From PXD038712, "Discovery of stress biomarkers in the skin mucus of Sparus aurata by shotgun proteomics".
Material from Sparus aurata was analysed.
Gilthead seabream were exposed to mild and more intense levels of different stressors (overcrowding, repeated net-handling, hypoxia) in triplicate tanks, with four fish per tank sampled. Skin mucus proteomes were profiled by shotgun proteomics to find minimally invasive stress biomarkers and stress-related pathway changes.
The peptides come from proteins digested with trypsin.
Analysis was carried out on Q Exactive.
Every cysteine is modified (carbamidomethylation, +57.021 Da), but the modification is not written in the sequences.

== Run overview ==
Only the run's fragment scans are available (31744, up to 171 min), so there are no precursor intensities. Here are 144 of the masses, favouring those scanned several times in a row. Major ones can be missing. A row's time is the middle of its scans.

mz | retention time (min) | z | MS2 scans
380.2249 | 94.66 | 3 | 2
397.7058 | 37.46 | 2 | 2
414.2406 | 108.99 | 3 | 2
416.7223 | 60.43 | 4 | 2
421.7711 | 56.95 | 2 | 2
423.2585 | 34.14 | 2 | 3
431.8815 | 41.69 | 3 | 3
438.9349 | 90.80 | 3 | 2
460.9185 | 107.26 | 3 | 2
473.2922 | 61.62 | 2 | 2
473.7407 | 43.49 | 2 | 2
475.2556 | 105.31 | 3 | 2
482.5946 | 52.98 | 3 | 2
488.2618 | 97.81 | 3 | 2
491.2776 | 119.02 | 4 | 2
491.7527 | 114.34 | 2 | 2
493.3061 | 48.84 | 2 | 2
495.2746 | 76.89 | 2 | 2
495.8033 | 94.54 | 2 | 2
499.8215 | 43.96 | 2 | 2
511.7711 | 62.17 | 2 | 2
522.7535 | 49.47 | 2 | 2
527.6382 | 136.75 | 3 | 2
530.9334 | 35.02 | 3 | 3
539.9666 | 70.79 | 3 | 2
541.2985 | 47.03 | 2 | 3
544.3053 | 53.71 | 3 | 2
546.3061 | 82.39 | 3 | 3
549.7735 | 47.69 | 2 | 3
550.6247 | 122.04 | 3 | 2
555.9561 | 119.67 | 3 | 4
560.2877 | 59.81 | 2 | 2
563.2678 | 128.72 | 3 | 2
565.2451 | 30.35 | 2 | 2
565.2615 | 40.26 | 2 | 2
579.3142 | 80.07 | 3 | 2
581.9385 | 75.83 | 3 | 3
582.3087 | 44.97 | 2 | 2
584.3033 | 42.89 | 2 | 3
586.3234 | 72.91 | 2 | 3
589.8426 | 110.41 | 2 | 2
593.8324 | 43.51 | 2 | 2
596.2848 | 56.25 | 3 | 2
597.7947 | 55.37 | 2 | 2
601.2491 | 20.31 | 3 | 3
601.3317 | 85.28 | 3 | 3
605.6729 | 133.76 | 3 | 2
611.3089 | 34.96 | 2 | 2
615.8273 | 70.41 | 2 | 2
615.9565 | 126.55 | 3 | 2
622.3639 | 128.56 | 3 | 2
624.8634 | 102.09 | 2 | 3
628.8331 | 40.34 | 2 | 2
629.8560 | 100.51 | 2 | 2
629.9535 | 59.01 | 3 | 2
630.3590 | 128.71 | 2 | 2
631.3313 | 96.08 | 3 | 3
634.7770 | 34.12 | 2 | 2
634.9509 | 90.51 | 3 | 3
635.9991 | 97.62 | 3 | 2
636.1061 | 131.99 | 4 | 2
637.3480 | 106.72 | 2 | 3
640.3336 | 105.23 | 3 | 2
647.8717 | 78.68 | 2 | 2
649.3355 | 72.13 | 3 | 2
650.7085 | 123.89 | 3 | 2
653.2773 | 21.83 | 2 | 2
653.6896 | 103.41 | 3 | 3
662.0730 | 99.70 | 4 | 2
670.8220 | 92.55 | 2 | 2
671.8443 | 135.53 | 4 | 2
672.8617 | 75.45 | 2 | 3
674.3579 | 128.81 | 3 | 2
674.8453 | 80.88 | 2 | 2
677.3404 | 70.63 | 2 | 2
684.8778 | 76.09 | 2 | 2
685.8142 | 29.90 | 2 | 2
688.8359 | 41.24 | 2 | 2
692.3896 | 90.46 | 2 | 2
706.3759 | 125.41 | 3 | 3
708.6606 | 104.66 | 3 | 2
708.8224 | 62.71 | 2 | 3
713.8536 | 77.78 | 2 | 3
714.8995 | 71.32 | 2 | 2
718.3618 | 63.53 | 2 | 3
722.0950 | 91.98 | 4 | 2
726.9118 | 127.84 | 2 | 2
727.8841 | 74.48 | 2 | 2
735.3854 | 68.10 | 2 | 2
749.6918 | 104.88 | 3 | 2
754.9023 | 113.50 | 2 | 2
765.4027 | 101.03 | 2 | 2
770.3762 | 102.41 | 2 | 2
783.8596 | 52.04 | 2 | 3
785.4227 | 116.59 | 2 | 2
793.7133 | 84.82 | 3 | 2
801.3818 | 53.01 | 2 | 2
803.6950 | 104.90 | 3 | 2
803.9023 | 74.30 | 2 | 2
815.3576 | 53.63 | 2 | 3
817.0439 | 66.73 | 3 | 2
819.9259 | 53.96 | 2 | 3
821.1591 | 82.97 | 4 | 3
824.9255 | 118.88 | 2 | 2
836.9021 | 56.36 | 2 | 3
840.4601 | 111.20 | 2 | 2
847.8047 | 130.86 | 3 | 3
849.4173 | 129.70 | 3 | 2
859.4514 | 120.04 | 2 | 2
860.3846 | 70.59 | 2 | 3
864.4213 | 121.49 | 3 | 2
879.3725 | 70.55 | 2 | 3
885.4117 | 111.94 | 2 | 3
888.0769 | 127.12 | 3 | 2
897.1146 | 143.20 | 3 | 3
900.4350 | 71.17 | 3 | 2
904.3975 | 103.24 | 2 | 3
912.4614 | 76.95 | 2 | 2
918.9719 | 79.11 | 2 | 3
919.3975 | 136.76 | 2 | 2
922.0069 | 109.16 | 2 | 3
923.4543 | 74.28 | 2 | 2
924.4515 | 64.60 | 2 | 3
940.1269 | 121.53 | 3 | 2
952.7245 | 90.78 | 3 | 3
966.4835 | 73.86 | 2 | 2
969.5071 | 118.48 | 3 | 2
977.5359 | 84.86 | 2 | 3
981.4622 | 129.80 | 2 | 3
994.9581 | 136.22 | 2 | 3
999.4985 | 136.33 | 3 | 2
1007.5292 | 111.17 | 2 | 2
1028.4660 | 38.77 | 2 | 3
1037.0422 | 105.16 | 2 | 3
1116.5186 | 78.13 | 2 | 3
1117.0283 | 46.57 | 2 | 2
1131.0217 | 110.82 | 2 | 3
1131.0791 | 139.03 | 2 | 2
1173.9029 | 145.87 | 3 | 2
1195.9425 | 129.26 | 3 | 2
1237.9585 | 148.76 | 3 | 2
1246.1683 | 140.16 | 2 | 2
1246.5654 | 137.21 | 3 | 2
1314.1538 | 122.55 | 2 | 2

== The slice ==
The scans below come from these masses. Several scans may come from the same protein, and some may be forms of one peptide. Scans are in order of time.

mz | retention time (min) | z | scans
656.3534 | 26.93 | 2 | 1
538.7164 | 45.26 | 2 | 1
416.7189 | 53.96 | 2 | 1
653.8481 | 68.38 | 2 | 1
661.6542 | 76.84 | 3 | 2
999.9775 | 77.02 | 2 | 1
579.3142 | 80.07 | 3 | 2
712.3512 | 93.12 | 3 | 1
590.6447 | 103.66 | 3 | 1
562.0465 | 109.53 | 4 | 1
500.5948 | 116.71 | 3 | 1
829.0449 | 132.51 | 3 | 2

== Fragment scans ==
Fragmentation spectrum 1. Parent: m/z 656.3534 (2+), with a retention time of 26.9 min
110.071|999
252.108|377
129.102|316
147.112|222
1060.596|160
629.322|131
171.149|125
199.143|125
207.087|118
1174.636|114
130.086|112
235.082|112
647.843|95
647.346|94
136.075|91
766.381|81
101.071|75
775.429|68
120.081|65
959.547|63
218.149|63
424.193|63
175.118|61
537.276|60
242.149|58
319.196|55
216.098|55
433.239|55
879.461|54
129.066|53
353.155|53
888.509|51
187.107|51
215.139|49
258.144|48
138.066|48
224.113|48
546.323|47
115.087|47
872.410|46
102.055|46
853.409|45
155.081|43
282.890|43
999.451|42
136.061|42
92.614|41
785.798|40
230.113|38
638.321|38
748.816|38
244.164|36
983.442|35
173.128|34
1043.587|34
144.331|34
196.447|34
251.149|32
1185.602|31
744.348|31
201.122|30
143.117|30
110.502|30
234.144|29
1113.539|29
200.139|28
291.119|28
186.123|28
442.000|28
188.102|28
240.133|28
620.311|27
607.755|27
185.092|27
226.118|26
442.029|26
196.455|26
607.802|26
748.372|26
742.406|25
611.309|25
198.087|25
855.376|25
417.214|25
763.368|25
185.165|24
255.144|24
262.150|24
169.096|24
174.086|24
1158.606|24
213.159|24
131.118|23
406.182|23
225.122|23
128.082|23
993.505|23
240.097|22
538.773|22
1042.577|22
Possible sequences:
  HNTALTQLNTAK, probability 99%
Peaks accounted for: 110.07 -> immonium H, 252.11 -> b2+, 129.10 -> y1-H2O+, 147.11 -> y1+, 1060.60 -> y10+, 1174.64 -> y11+, 130.09 -> y1-NH3+, 235.08 -> b2-NH3+, 647.84 -> precursor-NH3++, 647.35 -> precursor-H2O++, 766.38 -> b7+, 101.07 -> immonium Q, 775.43 -> y7+, 959.55 -> y9+, 218.15 -> y2+, 424.19 -> b4+, 537.28 -> b5+, 242.15 -> int. QL, 319.20 -> y3+, 216.10 -> int. NT, 433.24 -> y4+, 879.46 -> b8+, 353.16 -> b3+, 888.51 -> y8+, 215.14 -> int. LT, 224.11 -> a2+, 546.32 -> y5+, 230.11 -> int. TQ, 638.32 -> b6+, 201.12 -> y2-NH3+, 200.14 -> y2-H2O+, 188.10 -> int. NT-CO, 620.31 -> b6-H2O+, 748.37 -> b7-H2O+, 198.09 -> int. NT-H2O, 406.18 -> b4-H2O+, 993.51 -> b9+, 538.77 -> b10-H2O++, 1042.58 -> y10-H2O+

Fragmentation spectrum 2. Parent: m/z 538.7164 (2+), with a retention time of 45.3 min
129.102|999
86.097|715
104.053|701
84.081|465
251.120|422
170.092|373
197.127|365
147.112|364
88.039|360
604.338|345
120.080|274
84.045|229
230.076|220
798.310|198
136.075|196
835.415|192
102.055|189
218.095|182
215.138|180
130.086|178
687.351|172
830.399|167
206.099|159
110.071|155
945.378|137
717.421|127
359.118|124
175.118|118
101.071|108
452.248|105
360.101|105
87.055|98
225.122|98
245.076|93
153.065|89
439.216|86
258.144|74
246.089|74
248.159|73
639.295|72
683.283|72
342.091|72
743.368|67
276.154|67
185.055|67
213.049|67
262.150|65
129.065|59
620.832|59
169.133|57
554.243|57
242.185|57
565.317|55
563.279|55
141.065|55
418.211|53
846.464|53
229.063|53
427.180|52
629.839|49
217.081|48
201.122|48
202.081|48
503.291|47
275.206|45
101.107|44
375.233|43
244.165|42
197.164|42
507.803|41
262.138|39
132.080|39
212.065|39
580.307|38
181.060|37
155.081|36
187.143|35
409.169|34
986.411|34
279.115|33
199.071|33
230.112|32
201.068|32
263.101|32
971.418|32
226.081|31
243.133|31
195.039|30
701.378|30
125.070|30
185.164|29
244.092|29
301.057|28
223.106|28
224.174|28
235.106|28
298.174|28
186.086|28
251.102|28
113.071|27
Possible sequences:
  MFDEDYEK, probability 99%
Peaks accounted for: 129.10 -> y1-H2O+, 104.05 -> immonium M, 84.08 -> immonium K-NH3, 251.12 -> a2+, 147.11 -> y1+, 88.04 -> immonium D, 120.08 -> immonium F, 84.05 -> immonium E-H2O, 798.31 -> y6+, 136.08 -> immonium Y, 102.06 -> immonium E, 130.09 -> y1-NH3+, 945.38 -> y7+, 360.10 -> int. DED, 439.22 -> y3+, 258.14 -> y2-H2O+, 683.28 -> y5+, 342.09 -> int. DED-H2O, 276.15 -> y2+, 554.24 -> y4+, 101.11 -> immonium K, 279.12 -> b2+
Probable second peptide in the scan: NMSYQGFTK [z=2] - 246.09 -> b2+, 248.16 -> y2+, 452.25 -> y4+, 580.31 -> y5+, 743.37 -> y6+, 830.40 -> y7+

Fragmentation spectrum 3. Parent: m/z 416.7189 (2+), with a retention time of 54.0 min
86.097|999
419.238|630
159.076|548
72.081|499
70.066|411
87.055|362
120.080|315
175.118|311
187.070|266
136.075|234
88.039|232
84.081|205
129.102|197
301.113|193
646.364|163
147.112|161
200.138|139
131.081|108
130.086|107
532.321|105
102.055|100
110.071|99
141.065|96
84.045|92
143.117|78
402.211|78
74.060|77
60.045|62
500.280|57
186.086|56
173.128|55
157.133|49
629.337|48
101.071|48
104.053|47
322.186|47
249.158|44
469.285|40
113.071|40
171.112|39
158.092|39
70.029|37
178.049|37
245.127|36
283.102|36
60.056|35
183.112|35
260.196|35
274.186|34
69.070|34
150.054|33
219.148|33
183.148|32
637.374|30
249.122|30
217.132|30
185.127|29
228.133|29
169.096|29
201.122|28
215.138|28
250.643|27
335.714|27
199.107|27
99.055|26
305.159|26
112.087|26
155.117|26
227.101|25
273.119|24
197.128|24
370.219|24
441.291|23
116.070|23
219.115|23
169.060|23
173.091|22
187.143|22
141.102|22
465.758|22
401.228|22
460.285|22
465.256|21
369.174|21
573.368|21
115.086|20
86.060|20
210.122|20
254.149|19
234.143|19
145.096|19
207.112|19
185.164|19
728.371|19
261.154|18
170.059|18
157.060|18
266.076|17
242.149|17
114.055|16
Possible sequences:
  DANIPFR, probability 98%
Peaks accounted for: 86.10 -> immonium L/I, 419.24 -> y3+, 159.08 -> a2+, 70.07 -> immonium P, 87.06 -> immonium N, 120.08 -> immonium F, 175.12 -> y1+, 187.07 -> b2+, 88.04 -> a1+, 301.11 -> b3+, 646.36 -> y5+, 200.14 -> int. NI-CO, 532.32 -> y4+, 402.21 -> y3-NH3+, 186.09 -> int. AN, 629.34 -> y5-NH3+, 322.19 -> y2+, 158.09 -> y1-NH3+, 245.13 -> int. PF, 283.10 -> b3-H2O+, 217.13 -> int. PF-CO, 228.13 -> int. NI, 305.16 -> y2-NH3+, 112.09 -> immonium R-NH3, 273.12 -> a3+, 169.06 -> b2-H2O+, 401.23 -> y3-H2O+

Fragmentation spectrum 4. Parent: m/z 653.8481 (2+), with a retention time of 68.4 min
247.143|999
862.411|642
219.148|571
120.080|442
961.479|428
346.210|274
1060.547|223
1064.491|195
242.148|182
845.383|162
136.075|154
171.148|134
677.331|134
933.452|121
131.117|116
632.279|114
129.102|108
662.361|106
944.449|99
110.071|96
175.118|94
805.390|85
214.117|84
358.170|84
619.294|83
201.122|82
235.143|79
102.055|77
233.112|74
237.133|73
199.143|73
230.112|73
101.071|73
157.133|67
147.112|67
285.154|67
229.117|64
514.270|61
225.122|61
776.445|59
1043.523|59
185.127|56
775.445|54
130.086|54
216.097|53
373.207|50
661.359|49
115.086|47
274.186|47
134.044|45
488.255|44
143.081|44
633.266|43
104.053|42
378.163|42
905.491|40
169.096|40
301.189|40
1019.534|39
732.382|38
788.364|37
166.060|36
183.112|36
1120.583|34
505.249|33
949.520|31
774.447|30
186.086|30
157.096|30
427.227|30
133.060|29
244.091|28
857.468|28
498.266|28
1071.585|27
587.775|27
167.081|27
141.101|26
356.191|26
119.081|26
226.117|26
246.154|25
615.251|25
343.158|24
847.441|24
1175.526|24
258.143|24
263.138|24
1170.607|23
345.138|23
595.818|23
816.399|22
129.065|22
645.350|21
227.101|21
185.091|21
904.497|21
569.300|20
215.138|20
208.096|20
Possible sequences:
  VFVVGQYRPAGN, probability 99%
Peaks accounted for: 247.14 -> b2+, 862.41 -> y8+, 219.15 -> a2+, 120.08 -> immonium F, 961.48 -> y9+, 346.21 -> b3+, 1060.55 -> y10+, 845.38 -> y8-NH3+, 136.08 -> immonium Y, 171.15 -> int. VV-CO, 677.33 -> y6+, 129.10 -> int. VG-CO, 944.45 -> y9-NH3+, 805.39 -> y7+, 358.17 -> y4+, 199.14 -> int. VV, 101.07 -> immonium Q, 285.15 -> int. VGQ, 514.27 -> y5+, 1043.52 -> y10-NH3+, 488.26 -> int. YRPA, 169.10 -> int. PA, 788.36 -> y7-NH3+, 505.25 -> int. GQYR, 949.52 -> b8+, 186.09 -> int. GQ, 157.10 -> int. VG, 133.06 -> y1+, 244.09 -> y3-NH3+, 141.10 -> int. PA-CO, 226.12 -> int. PAG, 129.07 -> int. AG

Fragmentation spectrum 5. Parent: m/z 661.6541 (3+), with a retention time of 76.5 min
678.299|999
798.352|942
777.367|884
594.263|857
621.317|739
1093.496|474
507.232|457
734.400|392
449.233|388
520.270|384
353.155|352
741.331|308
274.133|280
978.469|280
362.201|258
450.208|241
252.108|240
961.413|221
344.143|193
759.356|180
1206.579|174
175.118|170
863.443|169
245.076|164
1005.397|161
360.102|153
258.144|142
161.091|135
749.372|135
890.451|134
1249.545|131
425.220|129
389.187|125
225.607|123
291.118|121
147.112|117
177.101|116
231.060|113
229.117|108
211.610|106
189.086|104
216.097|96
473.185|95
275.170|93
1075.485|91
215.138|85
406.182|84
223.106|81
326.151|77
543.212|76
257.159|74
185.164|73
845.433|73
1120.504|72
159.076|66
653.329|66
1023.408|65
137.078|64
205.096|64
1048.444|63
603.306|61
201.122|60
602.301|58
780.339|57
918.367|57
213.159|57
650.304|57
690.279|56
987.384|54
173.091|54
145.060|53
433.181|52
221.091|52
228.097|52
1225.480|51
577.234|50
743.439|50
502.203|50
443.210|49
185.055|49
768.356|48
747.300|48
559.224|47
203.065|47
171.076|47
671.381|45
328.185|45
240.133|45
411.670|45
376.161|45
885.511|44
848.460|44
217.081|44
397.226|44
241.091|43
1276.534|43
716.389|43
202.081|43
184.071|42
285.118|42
Possible sequences:
  HNTPPMVLDDELTASSQK, probability 99%
Peaks accounted for: 678.30 -> b6+, 777.37 -> b7+, 621.32 -> y6+, 1093.50 -> y10+, 734.40 -> y7+, 449.23 -> y4+, 520.27 -> y5+, 353.16 -> b3+, 274.13 -> b5++, 978.47 -> y9+, 362.20 -> y3+, 450.21 -> b4+, 252.11 -> b2+, 344.14 -> int. LDD, 759.36 -> b7-H2O+, 1206.58 -> y11+, 863.44 -> y8+, 245.08 -> int. DE, 360.10 -> int. DDE, 258.14 -> y2-NH3+, 749.37 -> a7+, 890.45 -> b8+, 1249.55 -> b11+, 425.22 -> int. PPMV, 389.19 -> b7++, 225.61 -> b4++, 147.11 -> y1+, 231.06 -> int. DD, 229.12 -> int. LD, 216.10 -> int. NT, 473.19 -> int. LDDE, 275.17 -> y2+, 1075.49 -> y10-H2O+, 215.14 -> int. LT, 326.15 -> int. PPM, 257.16 -> y2-H2O+, 185.16 -> int. VL-CO, 845.43 -> y8-H2O+, 1120.50 -> b10+, 159.08 -> int. AS, 653.33 -> y12++, 603.31 -> y6-H2O+, 201.12 -> int. LD-CO, 213.16 -> int. VL, 650.30 -> a6+, 173.09 -> y3-NH3++, 433.18 -> b4-NH3+, 443.21 -> int. VLDD, 203.07 -> int. DD-CO, 328.19 -> int. VLD, 217.08 -> int. DE-CO, 716.39 -> y7-H2O+

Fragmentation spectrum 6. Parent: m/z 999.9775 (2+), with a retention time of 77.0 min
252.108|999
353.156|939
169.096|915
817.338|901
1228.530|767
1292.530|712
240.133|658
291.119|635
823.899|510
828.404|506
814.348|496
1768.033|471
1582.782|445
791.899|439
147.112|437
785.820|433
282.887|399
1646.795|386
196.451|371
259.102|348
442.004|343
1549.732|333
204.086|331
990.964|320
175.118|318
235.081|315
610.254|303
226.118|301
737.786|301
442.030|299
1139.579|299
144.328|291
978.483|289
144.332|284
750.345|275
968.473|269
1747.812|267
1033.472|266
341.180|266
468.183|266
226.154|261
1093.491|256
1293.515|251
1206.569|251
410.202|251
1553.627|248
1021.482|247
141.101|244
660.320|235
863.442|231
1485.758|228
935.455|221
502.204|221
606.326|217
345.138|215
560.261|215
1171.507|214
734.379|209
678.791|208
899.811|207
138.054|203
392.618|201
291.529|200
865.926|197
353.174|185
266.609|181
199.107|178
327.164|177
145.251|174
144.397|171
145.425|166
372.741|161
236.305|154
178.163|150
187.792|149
Relative to scan 5, the neutral mass is about 16.00 Da heavier. Shared peaks include scan 5's b2+, b3+, y1+, y8+, y9+, y10+ and y11+.
Possible sequences:
  HNTPPM[+15.9949]VLDDELTASSQK, probability 90%
Peaks accounted for: 252.11 -> b2+, 353.16 -> b3+, 823.90 -> y15++, 1582.78 -> y15-CH4SO+, 791.90 -> y15-CH4SO++, 147.11 -> y1+, 1646.80 -> y15+, 1549.73 -> y14+, 990.96 -> precursor-H2O++, 235.08 -> b2-NH3+, 978.48 -> y9+, 1747.81 -> y16+, 1093.49 -> y10+, 1206.57 -> y11+, 410.20 -> int. NTPP, 1021.48 -> b9+, 863.44 -> y8+

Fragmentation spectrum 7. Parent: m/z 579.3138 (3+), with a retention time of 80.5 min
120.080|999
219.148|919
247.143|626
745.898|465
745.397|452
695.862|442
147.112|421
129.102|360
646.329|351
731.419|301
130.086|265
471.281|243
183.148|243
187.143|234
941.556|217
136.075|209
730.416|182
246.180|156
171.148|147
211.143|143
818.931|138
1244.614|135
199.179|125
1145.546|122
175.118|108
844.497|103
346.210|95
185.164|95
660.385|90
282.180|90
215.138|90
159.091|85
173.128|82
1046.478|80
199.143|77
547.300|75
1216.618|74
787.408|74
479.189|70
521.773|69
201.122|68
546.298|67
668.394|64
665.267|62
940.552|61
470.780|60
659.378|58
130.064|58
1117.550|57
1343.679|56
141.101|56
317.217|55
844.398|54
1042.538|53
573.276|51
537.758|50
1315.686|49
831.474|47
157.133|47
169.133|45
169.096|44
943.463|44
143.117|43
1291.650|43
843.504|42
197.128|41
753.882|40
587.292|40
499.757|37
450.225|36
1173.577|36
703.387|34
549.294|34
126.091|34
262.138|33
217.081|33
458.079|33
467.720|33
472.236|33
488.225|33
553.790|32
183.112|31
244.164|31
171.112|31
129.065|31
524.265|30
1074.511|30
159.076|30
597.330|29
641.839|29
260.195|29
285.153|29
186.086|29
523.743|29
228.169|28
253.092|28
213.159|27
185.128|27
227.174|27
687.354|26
Relative to scan 4, the neutral mass is about 429.24 Da heavier. Recurring here: scan 4's b2+ and b3+. Moved by the same mass: scan 4's y4+ to 787.41 (y8+ here), y8+ to 1291.65 (y12+ here).
Possible sequences:
  VFVVGQYRPAGNMAVK, probability 99%
Peaks accounted for: 120.08 -> immonium F, 219.15 -> a2+, 247.14 -> b2+, 745.90 -> y14++ M+1, 745.40 -> y14++, 695.86 -> y13++, 147.11 -> y1+, 129.10 -> y1-H2O+, 646.33 -> y12++, 130.09 -> y1-NH3+, 136.08 -> immonium Y, 246.18 -> y2+, 171.15 -> int. VV-CO, 818.93 -> y15++, 346.21 -> b3+, 199.14 -> int. VV, 787.41 -> y8+, 141.10 -> int. PA-CO, 317.22 -> y3+, 169.10 -> int. PA, 143.12 -> int. AV-CO, 1291.65 -> y12+, 553.79 -> y10++, 171.11 -> int. AV, 129.07 -> int. AG, 285.15 -> int. VGQ, 186.09 -> int. GQ, 228.17 -> y2-H2O+, 687.35 -> y13-NH3++

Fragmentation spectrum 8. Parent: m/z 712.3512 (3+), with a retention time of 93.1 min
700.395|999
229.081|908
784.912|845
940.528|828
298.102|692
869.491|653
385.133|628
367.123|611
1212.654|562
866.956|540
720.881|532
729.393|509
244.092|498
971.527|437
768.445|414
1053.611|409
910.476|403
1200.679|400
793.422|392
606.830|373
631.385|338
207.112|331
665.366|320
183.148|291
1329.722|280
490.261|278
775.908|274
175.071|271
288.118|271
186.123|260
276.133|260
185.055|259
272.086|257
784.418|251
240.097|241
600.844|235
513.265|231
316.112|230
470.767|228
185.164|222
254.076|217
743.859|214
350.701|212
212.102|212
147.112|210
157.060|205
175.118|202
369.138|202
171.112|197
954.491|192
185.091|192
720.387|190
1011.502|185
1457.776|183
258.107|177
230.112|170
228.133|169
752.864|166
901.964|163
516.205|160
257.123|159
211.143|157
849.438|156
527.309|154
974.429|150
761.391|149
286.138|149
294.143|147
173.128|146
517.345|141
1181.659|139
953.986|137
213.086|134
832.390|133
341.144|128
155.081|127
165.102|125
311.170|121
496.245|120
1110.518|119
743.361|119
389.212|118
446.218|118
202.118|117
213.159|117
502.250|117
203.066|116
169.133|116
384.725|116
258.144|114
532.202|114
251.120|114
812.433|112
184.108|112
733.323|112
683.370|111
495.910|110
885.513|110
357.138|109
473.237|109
Possible sequences:
  [+42.0106]-ADSSFQQEFLATHNTLRK, probability 90%
Peaks accounted for: 229.08 -> b2+, 784.91 -> y13-NH3++, 940.53 -> y8+, 298.10 -> b3-H2O+, 869.49 -> y7+, 385.13 -> b4-H2O+, 866.96 -> y14++, 720.88 -> y12-NH3++, 729.39 -> y12++, 768.45 -> y6+, 1053.61 -> y9+, 910.48 -> y15++, 1200.68 -> y10+, 793.42 -> y13++, 631.39 -> y5+, 665.37 -> y11++, 1329.72 -> y11+, 175.07 -> int. SS, 288.12 -> a3+, 276.13 -> int. FQ, 185.06 -> int. DS-H2O, 784.42 -> y13-H2O++, 240.10 -> int. QE-H2O, 600.84 -> y10++, 316.11 -> b3+, 470.77 -> y8++, 147.11 -> y1+, 157.06 -> int. SS-H2O, 954.49 -> y16++ M+1, 720.39 -> y12-H2O++, 1011.50 -> y17++, 1457.78 -> y12+, 258.11 -> int. QE, 901.96 -> y15-NH3++, 257.12 -> int. QQ, 527.31 -> y9++, 517.35 -> y4+, 953.99 -> y16++, 203.07 -> int. DS, 384.73 -> y6++, 532.20 -> b5-H2O+
Probable second peptide in the scan: QTVQDTVHIFQHSIPTEGKPITNQK [z=4] - 230.11 -> b2+, 389.21 -> y3+, 490.26 -> y4+, 700.40 -> y6+, 885.51 -> y8+, 1212.65 -> y11+

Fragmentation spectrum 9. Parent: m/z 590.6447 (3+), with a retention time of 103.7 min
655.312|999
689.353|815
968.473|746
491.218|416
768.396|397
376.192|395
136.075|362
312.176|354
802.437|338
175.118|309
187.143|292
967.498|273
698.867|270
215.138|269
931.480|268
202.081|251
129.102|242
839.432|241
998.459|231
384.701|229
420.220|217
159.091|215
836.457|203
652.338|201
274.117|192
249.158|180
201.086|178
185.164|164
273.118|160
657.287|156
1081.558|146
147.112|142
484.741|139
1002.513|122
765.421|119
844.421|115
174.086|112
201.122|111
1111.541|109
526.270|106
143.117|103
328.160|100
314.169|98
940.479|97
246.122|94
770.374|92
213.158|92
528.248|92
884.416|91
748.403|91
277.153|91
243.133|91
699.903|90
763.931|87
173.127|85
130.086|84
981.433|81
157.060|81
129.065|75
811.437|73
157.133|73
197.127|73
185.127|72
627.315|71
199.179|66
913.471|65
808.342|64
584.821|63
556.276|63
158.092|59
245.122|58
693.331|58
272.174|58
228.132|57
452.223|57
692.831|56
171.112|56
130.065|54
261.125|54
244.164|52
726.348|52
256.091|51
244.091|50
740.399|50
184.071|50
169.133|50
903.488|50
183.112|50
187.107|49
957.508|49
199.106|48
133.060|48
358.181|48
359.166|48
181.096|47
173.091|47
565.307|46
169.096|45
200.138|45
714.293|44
Possible sequences:
  NRSPAEIAELVVDNSR, probability 98%
Peaks accounted for: 655.31 -> b6+, 689.35 -> y6+, 968.47 -> b9+, 491.22 -> y4+, 768.40 -> b7+, 376.19 -> y3+, 802.44 -> y7+, 175.12 -> y1+, 215.14 -> int. EI-CO, 931.48 -> y8+, 839.43 -> b8+, 384.70 -> b7++, 420.22 -> b8++, 201.09 -> int. AE, 185.16 -> int. LV-CO, 1081.56 -> b10+, 484.74 -> b9++, 1002.51 -> y9+, 526.27 -> b5+, 328.16 -> b6++, 314.17 -> int. AEI, 940.48 -> a9+, 213.16 -> int. LV, 243.13 -> int. EI, 811.44 -> a8+, 157.13 -> int. IA-CO, 185.13 -> int. IA, 627.32 -> a6+, 913.47 -> y8-H2O+, 158.09 -> y1-NH3+, 245.12 -> y2-NH3+, 740.40 -> a7+, 358.18 -> b3+, 359.17 -> y3-NH3+, 173.09 -> int. AE-CO, 169.10 -> int. PA
Probable second peptide in the scan: NSAISWINNLETDHR [z=3] - 202.08 -> b2+, 273.12 -> b3+, 312.18 -> y2+, 528.25 -> y4+, 657.29 -> y5+, 770.37 -> y6+, 884.42 -> y7+, 998.46 -> y8+, 1111.54 -> y9+

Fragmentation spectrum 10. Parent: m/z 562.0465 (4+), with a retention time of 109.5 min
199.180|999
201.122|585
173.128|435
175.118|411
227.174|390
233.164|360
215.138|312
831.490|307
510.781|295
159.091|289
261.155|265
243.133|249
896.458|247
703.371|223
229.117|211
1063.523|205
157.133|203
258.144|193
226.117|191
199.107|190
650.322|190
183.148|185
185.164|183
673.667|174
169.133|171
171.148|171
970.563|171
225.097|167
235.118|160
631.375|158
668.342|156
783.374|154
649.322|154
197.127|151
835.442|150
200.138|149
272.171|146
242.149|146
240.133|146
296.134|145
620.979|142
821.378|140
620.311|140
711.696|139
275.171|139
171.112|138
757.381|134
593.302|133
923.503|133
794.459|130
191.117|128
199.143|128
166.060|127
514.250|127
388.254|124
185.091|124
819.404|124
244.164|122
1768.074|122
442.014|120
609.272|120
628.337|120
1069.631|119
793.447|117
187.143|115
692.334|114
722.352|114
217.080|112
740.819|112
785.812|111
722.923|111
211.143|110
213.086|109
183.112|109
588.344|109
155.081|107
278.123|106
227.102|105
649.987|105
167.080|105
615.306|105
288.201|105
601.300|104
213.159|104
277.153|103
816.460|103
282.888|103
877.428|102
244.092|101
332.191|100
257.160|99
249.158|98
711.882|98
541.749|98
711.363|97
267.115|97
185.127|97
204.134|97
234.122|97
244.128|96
Possible sequences:
  LIASHAQNLPHSVFHNFANK, probability 99%
Peaks accounted for: 199.18 -> a2+, 227.17 -> b2+, 261.16 -> y2+, 1063.52 -> y9+, 650.32 -> y17+++ M+1, 673.67 -> y18+++, 649.32 -> y11++, 835.44 -> b8+, 240.13 -> y4++, 620.98 -> y16+++, 711.70 -> y19+++ M+1, 593.30 -> y5+, 649.99 -> y17+++, 877.43 -> y7+, 332.19 -> y3+, 711.36 -> y19+++, 244.13 -> y6+++

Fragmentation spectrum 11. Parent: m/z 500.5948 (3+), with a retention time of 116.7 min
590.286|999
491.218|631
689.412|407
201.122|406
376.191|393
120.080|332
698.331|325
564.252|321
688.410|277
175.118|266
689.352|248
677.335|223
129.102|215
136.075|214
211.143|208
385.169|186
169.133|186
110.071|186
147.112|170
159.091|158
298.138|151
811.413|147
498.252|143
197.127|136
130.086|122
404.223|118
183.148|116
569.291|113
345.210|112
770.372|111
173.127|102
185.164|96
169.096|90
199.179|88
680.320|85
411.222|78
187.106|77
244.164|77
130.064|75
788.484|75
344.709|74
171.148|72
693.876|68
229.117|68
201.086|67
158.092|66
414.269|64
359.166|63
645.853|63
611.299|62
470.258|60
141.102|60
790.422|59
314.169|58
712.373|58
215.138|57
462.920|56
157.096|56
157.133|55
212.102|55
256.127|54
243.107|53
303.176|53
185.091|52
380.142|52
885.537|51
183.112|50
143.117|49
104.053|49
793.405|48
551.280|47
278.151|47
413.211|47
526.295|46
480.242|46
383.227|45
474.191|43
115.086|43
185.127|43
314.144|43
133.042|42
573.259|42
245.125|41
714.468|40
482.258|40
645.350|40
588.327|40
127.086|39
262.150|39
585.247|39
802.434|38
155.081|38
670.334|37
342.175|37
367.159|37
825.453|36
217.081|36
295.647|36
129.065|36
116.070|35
Relative to scan 9, this peptide measures about 270.15 Da lighter. Recurring here: scan 9's y1+, y3+, y4+, y6+ and y7+. Moved by the same mass: that scan's b5+ to 256.13 (b3+ here), b6+ to 385.17 (b4+ here), b7+ to 498.25 (b5+ here), b8+ to 569.29 (b6+ here), b9+ to 698.33 (b7+ here).
Possible sequences:
  SPAEIAELVVDNSR, probability 99%
Peaks accounted for: 590.29 -> y5+, 491.22 -> y4+, 376.19 -> y3+, 698.33 -> b7+, 175.12 -> y1+, 689.35 -> y6+, 385.17 -> b4+, 298.14 -> int. PAE, 811.41 -> b8+, 498.25 -> b5+, 569.29 -> b6+, 680.32 -> b7-H2O+, 411.22 -> int. PAEI, 158.09 -> y1-NH3+, 359.17 -> y3-NH3+, 611.30 -> int. PAEIAE, 470.26 -> a5+, 314.17 -> int. AEI, 157.10 -> a2+, 256.13 -> b3+, 185.09 -> b2+, 793.41 -> b8-H2O+, 551.28 -> b6-H2O+, 480.24 -> b5-H2O+, 474.19 -> y4-NH3+, 573.26 -> y5-NH3+, 245.13 -> y2-NH3+, 482.26 -> int. PAEIA, 262.15 -> y2+, 802.43 -> y7+, 670.33 -> a7+, 367.16 -> b4-H2O+, 295.65 -> y5++

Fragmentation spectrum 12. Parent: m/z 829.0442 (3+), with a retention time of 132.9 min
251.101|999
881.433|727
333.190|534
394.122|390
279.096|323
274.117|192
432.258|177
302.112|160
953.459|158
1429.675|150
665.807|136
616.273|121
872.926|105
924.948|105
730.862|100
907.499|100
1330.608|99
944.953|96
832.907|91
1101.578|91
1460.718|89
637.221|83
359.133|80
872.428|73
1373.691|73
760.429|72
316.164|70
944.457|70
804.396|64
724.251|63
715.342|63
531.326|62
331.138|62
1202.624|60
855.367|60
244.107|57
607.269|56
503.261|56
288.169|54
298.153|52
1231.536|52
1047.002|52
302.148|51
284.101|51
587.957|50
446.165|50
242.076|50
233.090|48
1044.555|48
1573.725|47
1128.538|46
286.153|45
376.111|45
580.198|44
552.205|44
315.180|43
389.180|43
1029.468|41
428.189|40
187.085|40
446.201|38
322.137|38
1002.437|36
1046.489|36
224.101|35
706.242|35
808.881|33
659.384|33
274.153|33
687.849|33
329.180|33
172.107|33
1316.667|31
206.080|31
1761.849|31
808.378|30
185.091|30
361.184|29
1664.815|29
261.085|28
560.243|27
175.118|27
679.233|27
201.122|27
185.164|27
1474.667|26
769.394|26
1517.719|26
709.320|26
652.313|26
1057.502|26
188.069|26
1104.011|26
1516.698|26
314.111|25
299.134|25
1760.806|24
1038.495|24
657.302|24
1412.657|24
Possible sequences:
  DYDWGSPGFSGNTGHFTQVVWK, probability 99%
Peaks accounted for: 251.10 -> a2+, 881.43 -> y16++, 333.19 -> y2+, 394.12 -> b3+, 279.10 -> b2+, 274.12 -> int. DW-CO, 432.26 -> y3+, 302.11 -> int. DW, 953.46 -> y18++, 872.93 -> y16-NH3++, 924.95 -> y17++, 730.86 -> y13++, 907.50 -> y7+, 944.95 -> y18-NH3++, 832.91 -> y15++, 1101.58 -> y9+, 1460.72 -> y13+, 637.22 -> b5+, 359.13 -> int. DWG, 872.43 -> y16-H2O++, 1373.69 -> y12+, 760.43 -> y6+, 316.16 -> y2-NH3+, 944.46 -> y18-H2O++, 804.40 -> y14++, 724.25 -> b6+, 531.33 -> y4+, 331.14 -> int. WGS, 1202.62 -> y10+, 244.11 -> int. WG, 302.15 -> int. PGF, 446.17 -> int. DWGS, 1044.56 -> y8+, 286.15 -> int. VW, 376.11 -> b3-H2O+, 580.20 -> b4+, 552.21 -> a4+, 315.18 -> y2-H2O+, 389.18 -> int. SPGF, 428.19 -> int. WGSP, 446.20 -> int. PGFSG, 1046.49 -> y19++, 706.24 -> b6-H2O+, 659.38 -> y5+, 329.18 -> int. TQV, 1316.67 -> y11+, 1761.85 -> y16+, 185.09 -> int. SP, 1664.82 -> y15+, 261.09 -> b2-H2O+, 560.24 -> int. PGFSGN, 1104.01 -> y20++, 299.13 -> int. GSPG

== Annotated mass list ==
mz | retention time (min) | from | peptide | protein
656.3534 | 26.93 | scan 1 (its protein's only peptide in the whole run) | HNTALTQLNTAK | SMC4 (rests on one peptide)
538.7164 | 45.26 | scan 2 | MFDEDYEK | SULT1C4
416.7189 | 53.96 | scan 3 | DANIPFR | SULT1C4
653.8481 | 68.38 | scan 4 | VFVVGQYRPAGN | Im:7150988 (A0A671YVP4)
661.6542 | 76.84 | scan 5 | HNTPPMVLDDELTASSQK | Im:7150988 (A0A671YVP4)
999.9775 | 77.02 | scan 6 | HNTPPM[+15.9949]VLDDELTASSQK | Im:7150988 (A0A671YVP4)
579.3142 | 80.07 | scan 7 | VFVVGQYRPAGNMAVK | Im:7150988 (A0A671YVP4)
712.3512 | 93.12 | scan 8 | [+42.0106]-ADSSFQQEFLATHNTLRK | Im:7150988 (A0A671YVP4)
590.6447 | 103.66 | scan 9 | NRSPAEIAELVVDNSR | ANP32E
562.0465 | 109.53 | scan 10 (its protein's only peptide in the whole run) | LIASHAQNLPHSVFHNFANK | FDPS (rests on one peptide)
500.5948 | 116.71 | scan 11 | SPAEIAELVVDNSR | ANP32E
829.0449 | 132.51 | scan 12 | DYDWGSPGFSGNTGHFTQVVWK | Im:7150988 (A0A671YVP4)

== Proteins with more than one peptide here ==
- Scans 2 and 3: 2 peptides of Sulfotransferase (SULT1C4, A0A671YMK0). These scans cover residues 289-296 and 300-306 of its 309 residues.
- Scans 4, 5, 6, 7, 8 and 12: 5 peptides of Im:7150988 (LOC115581205, A0A671YVP4). These scans cover residues 2-19, 21-38, 86-107 and 123-138 of its 149 residues.
- Scans 9 and 11: 2 peptides of Acidic leucine-rich nuclear phosphoprotein 32 family member (ANP32E, A0A671UMS9). These scans cover residues 13-28 of its 250 residues.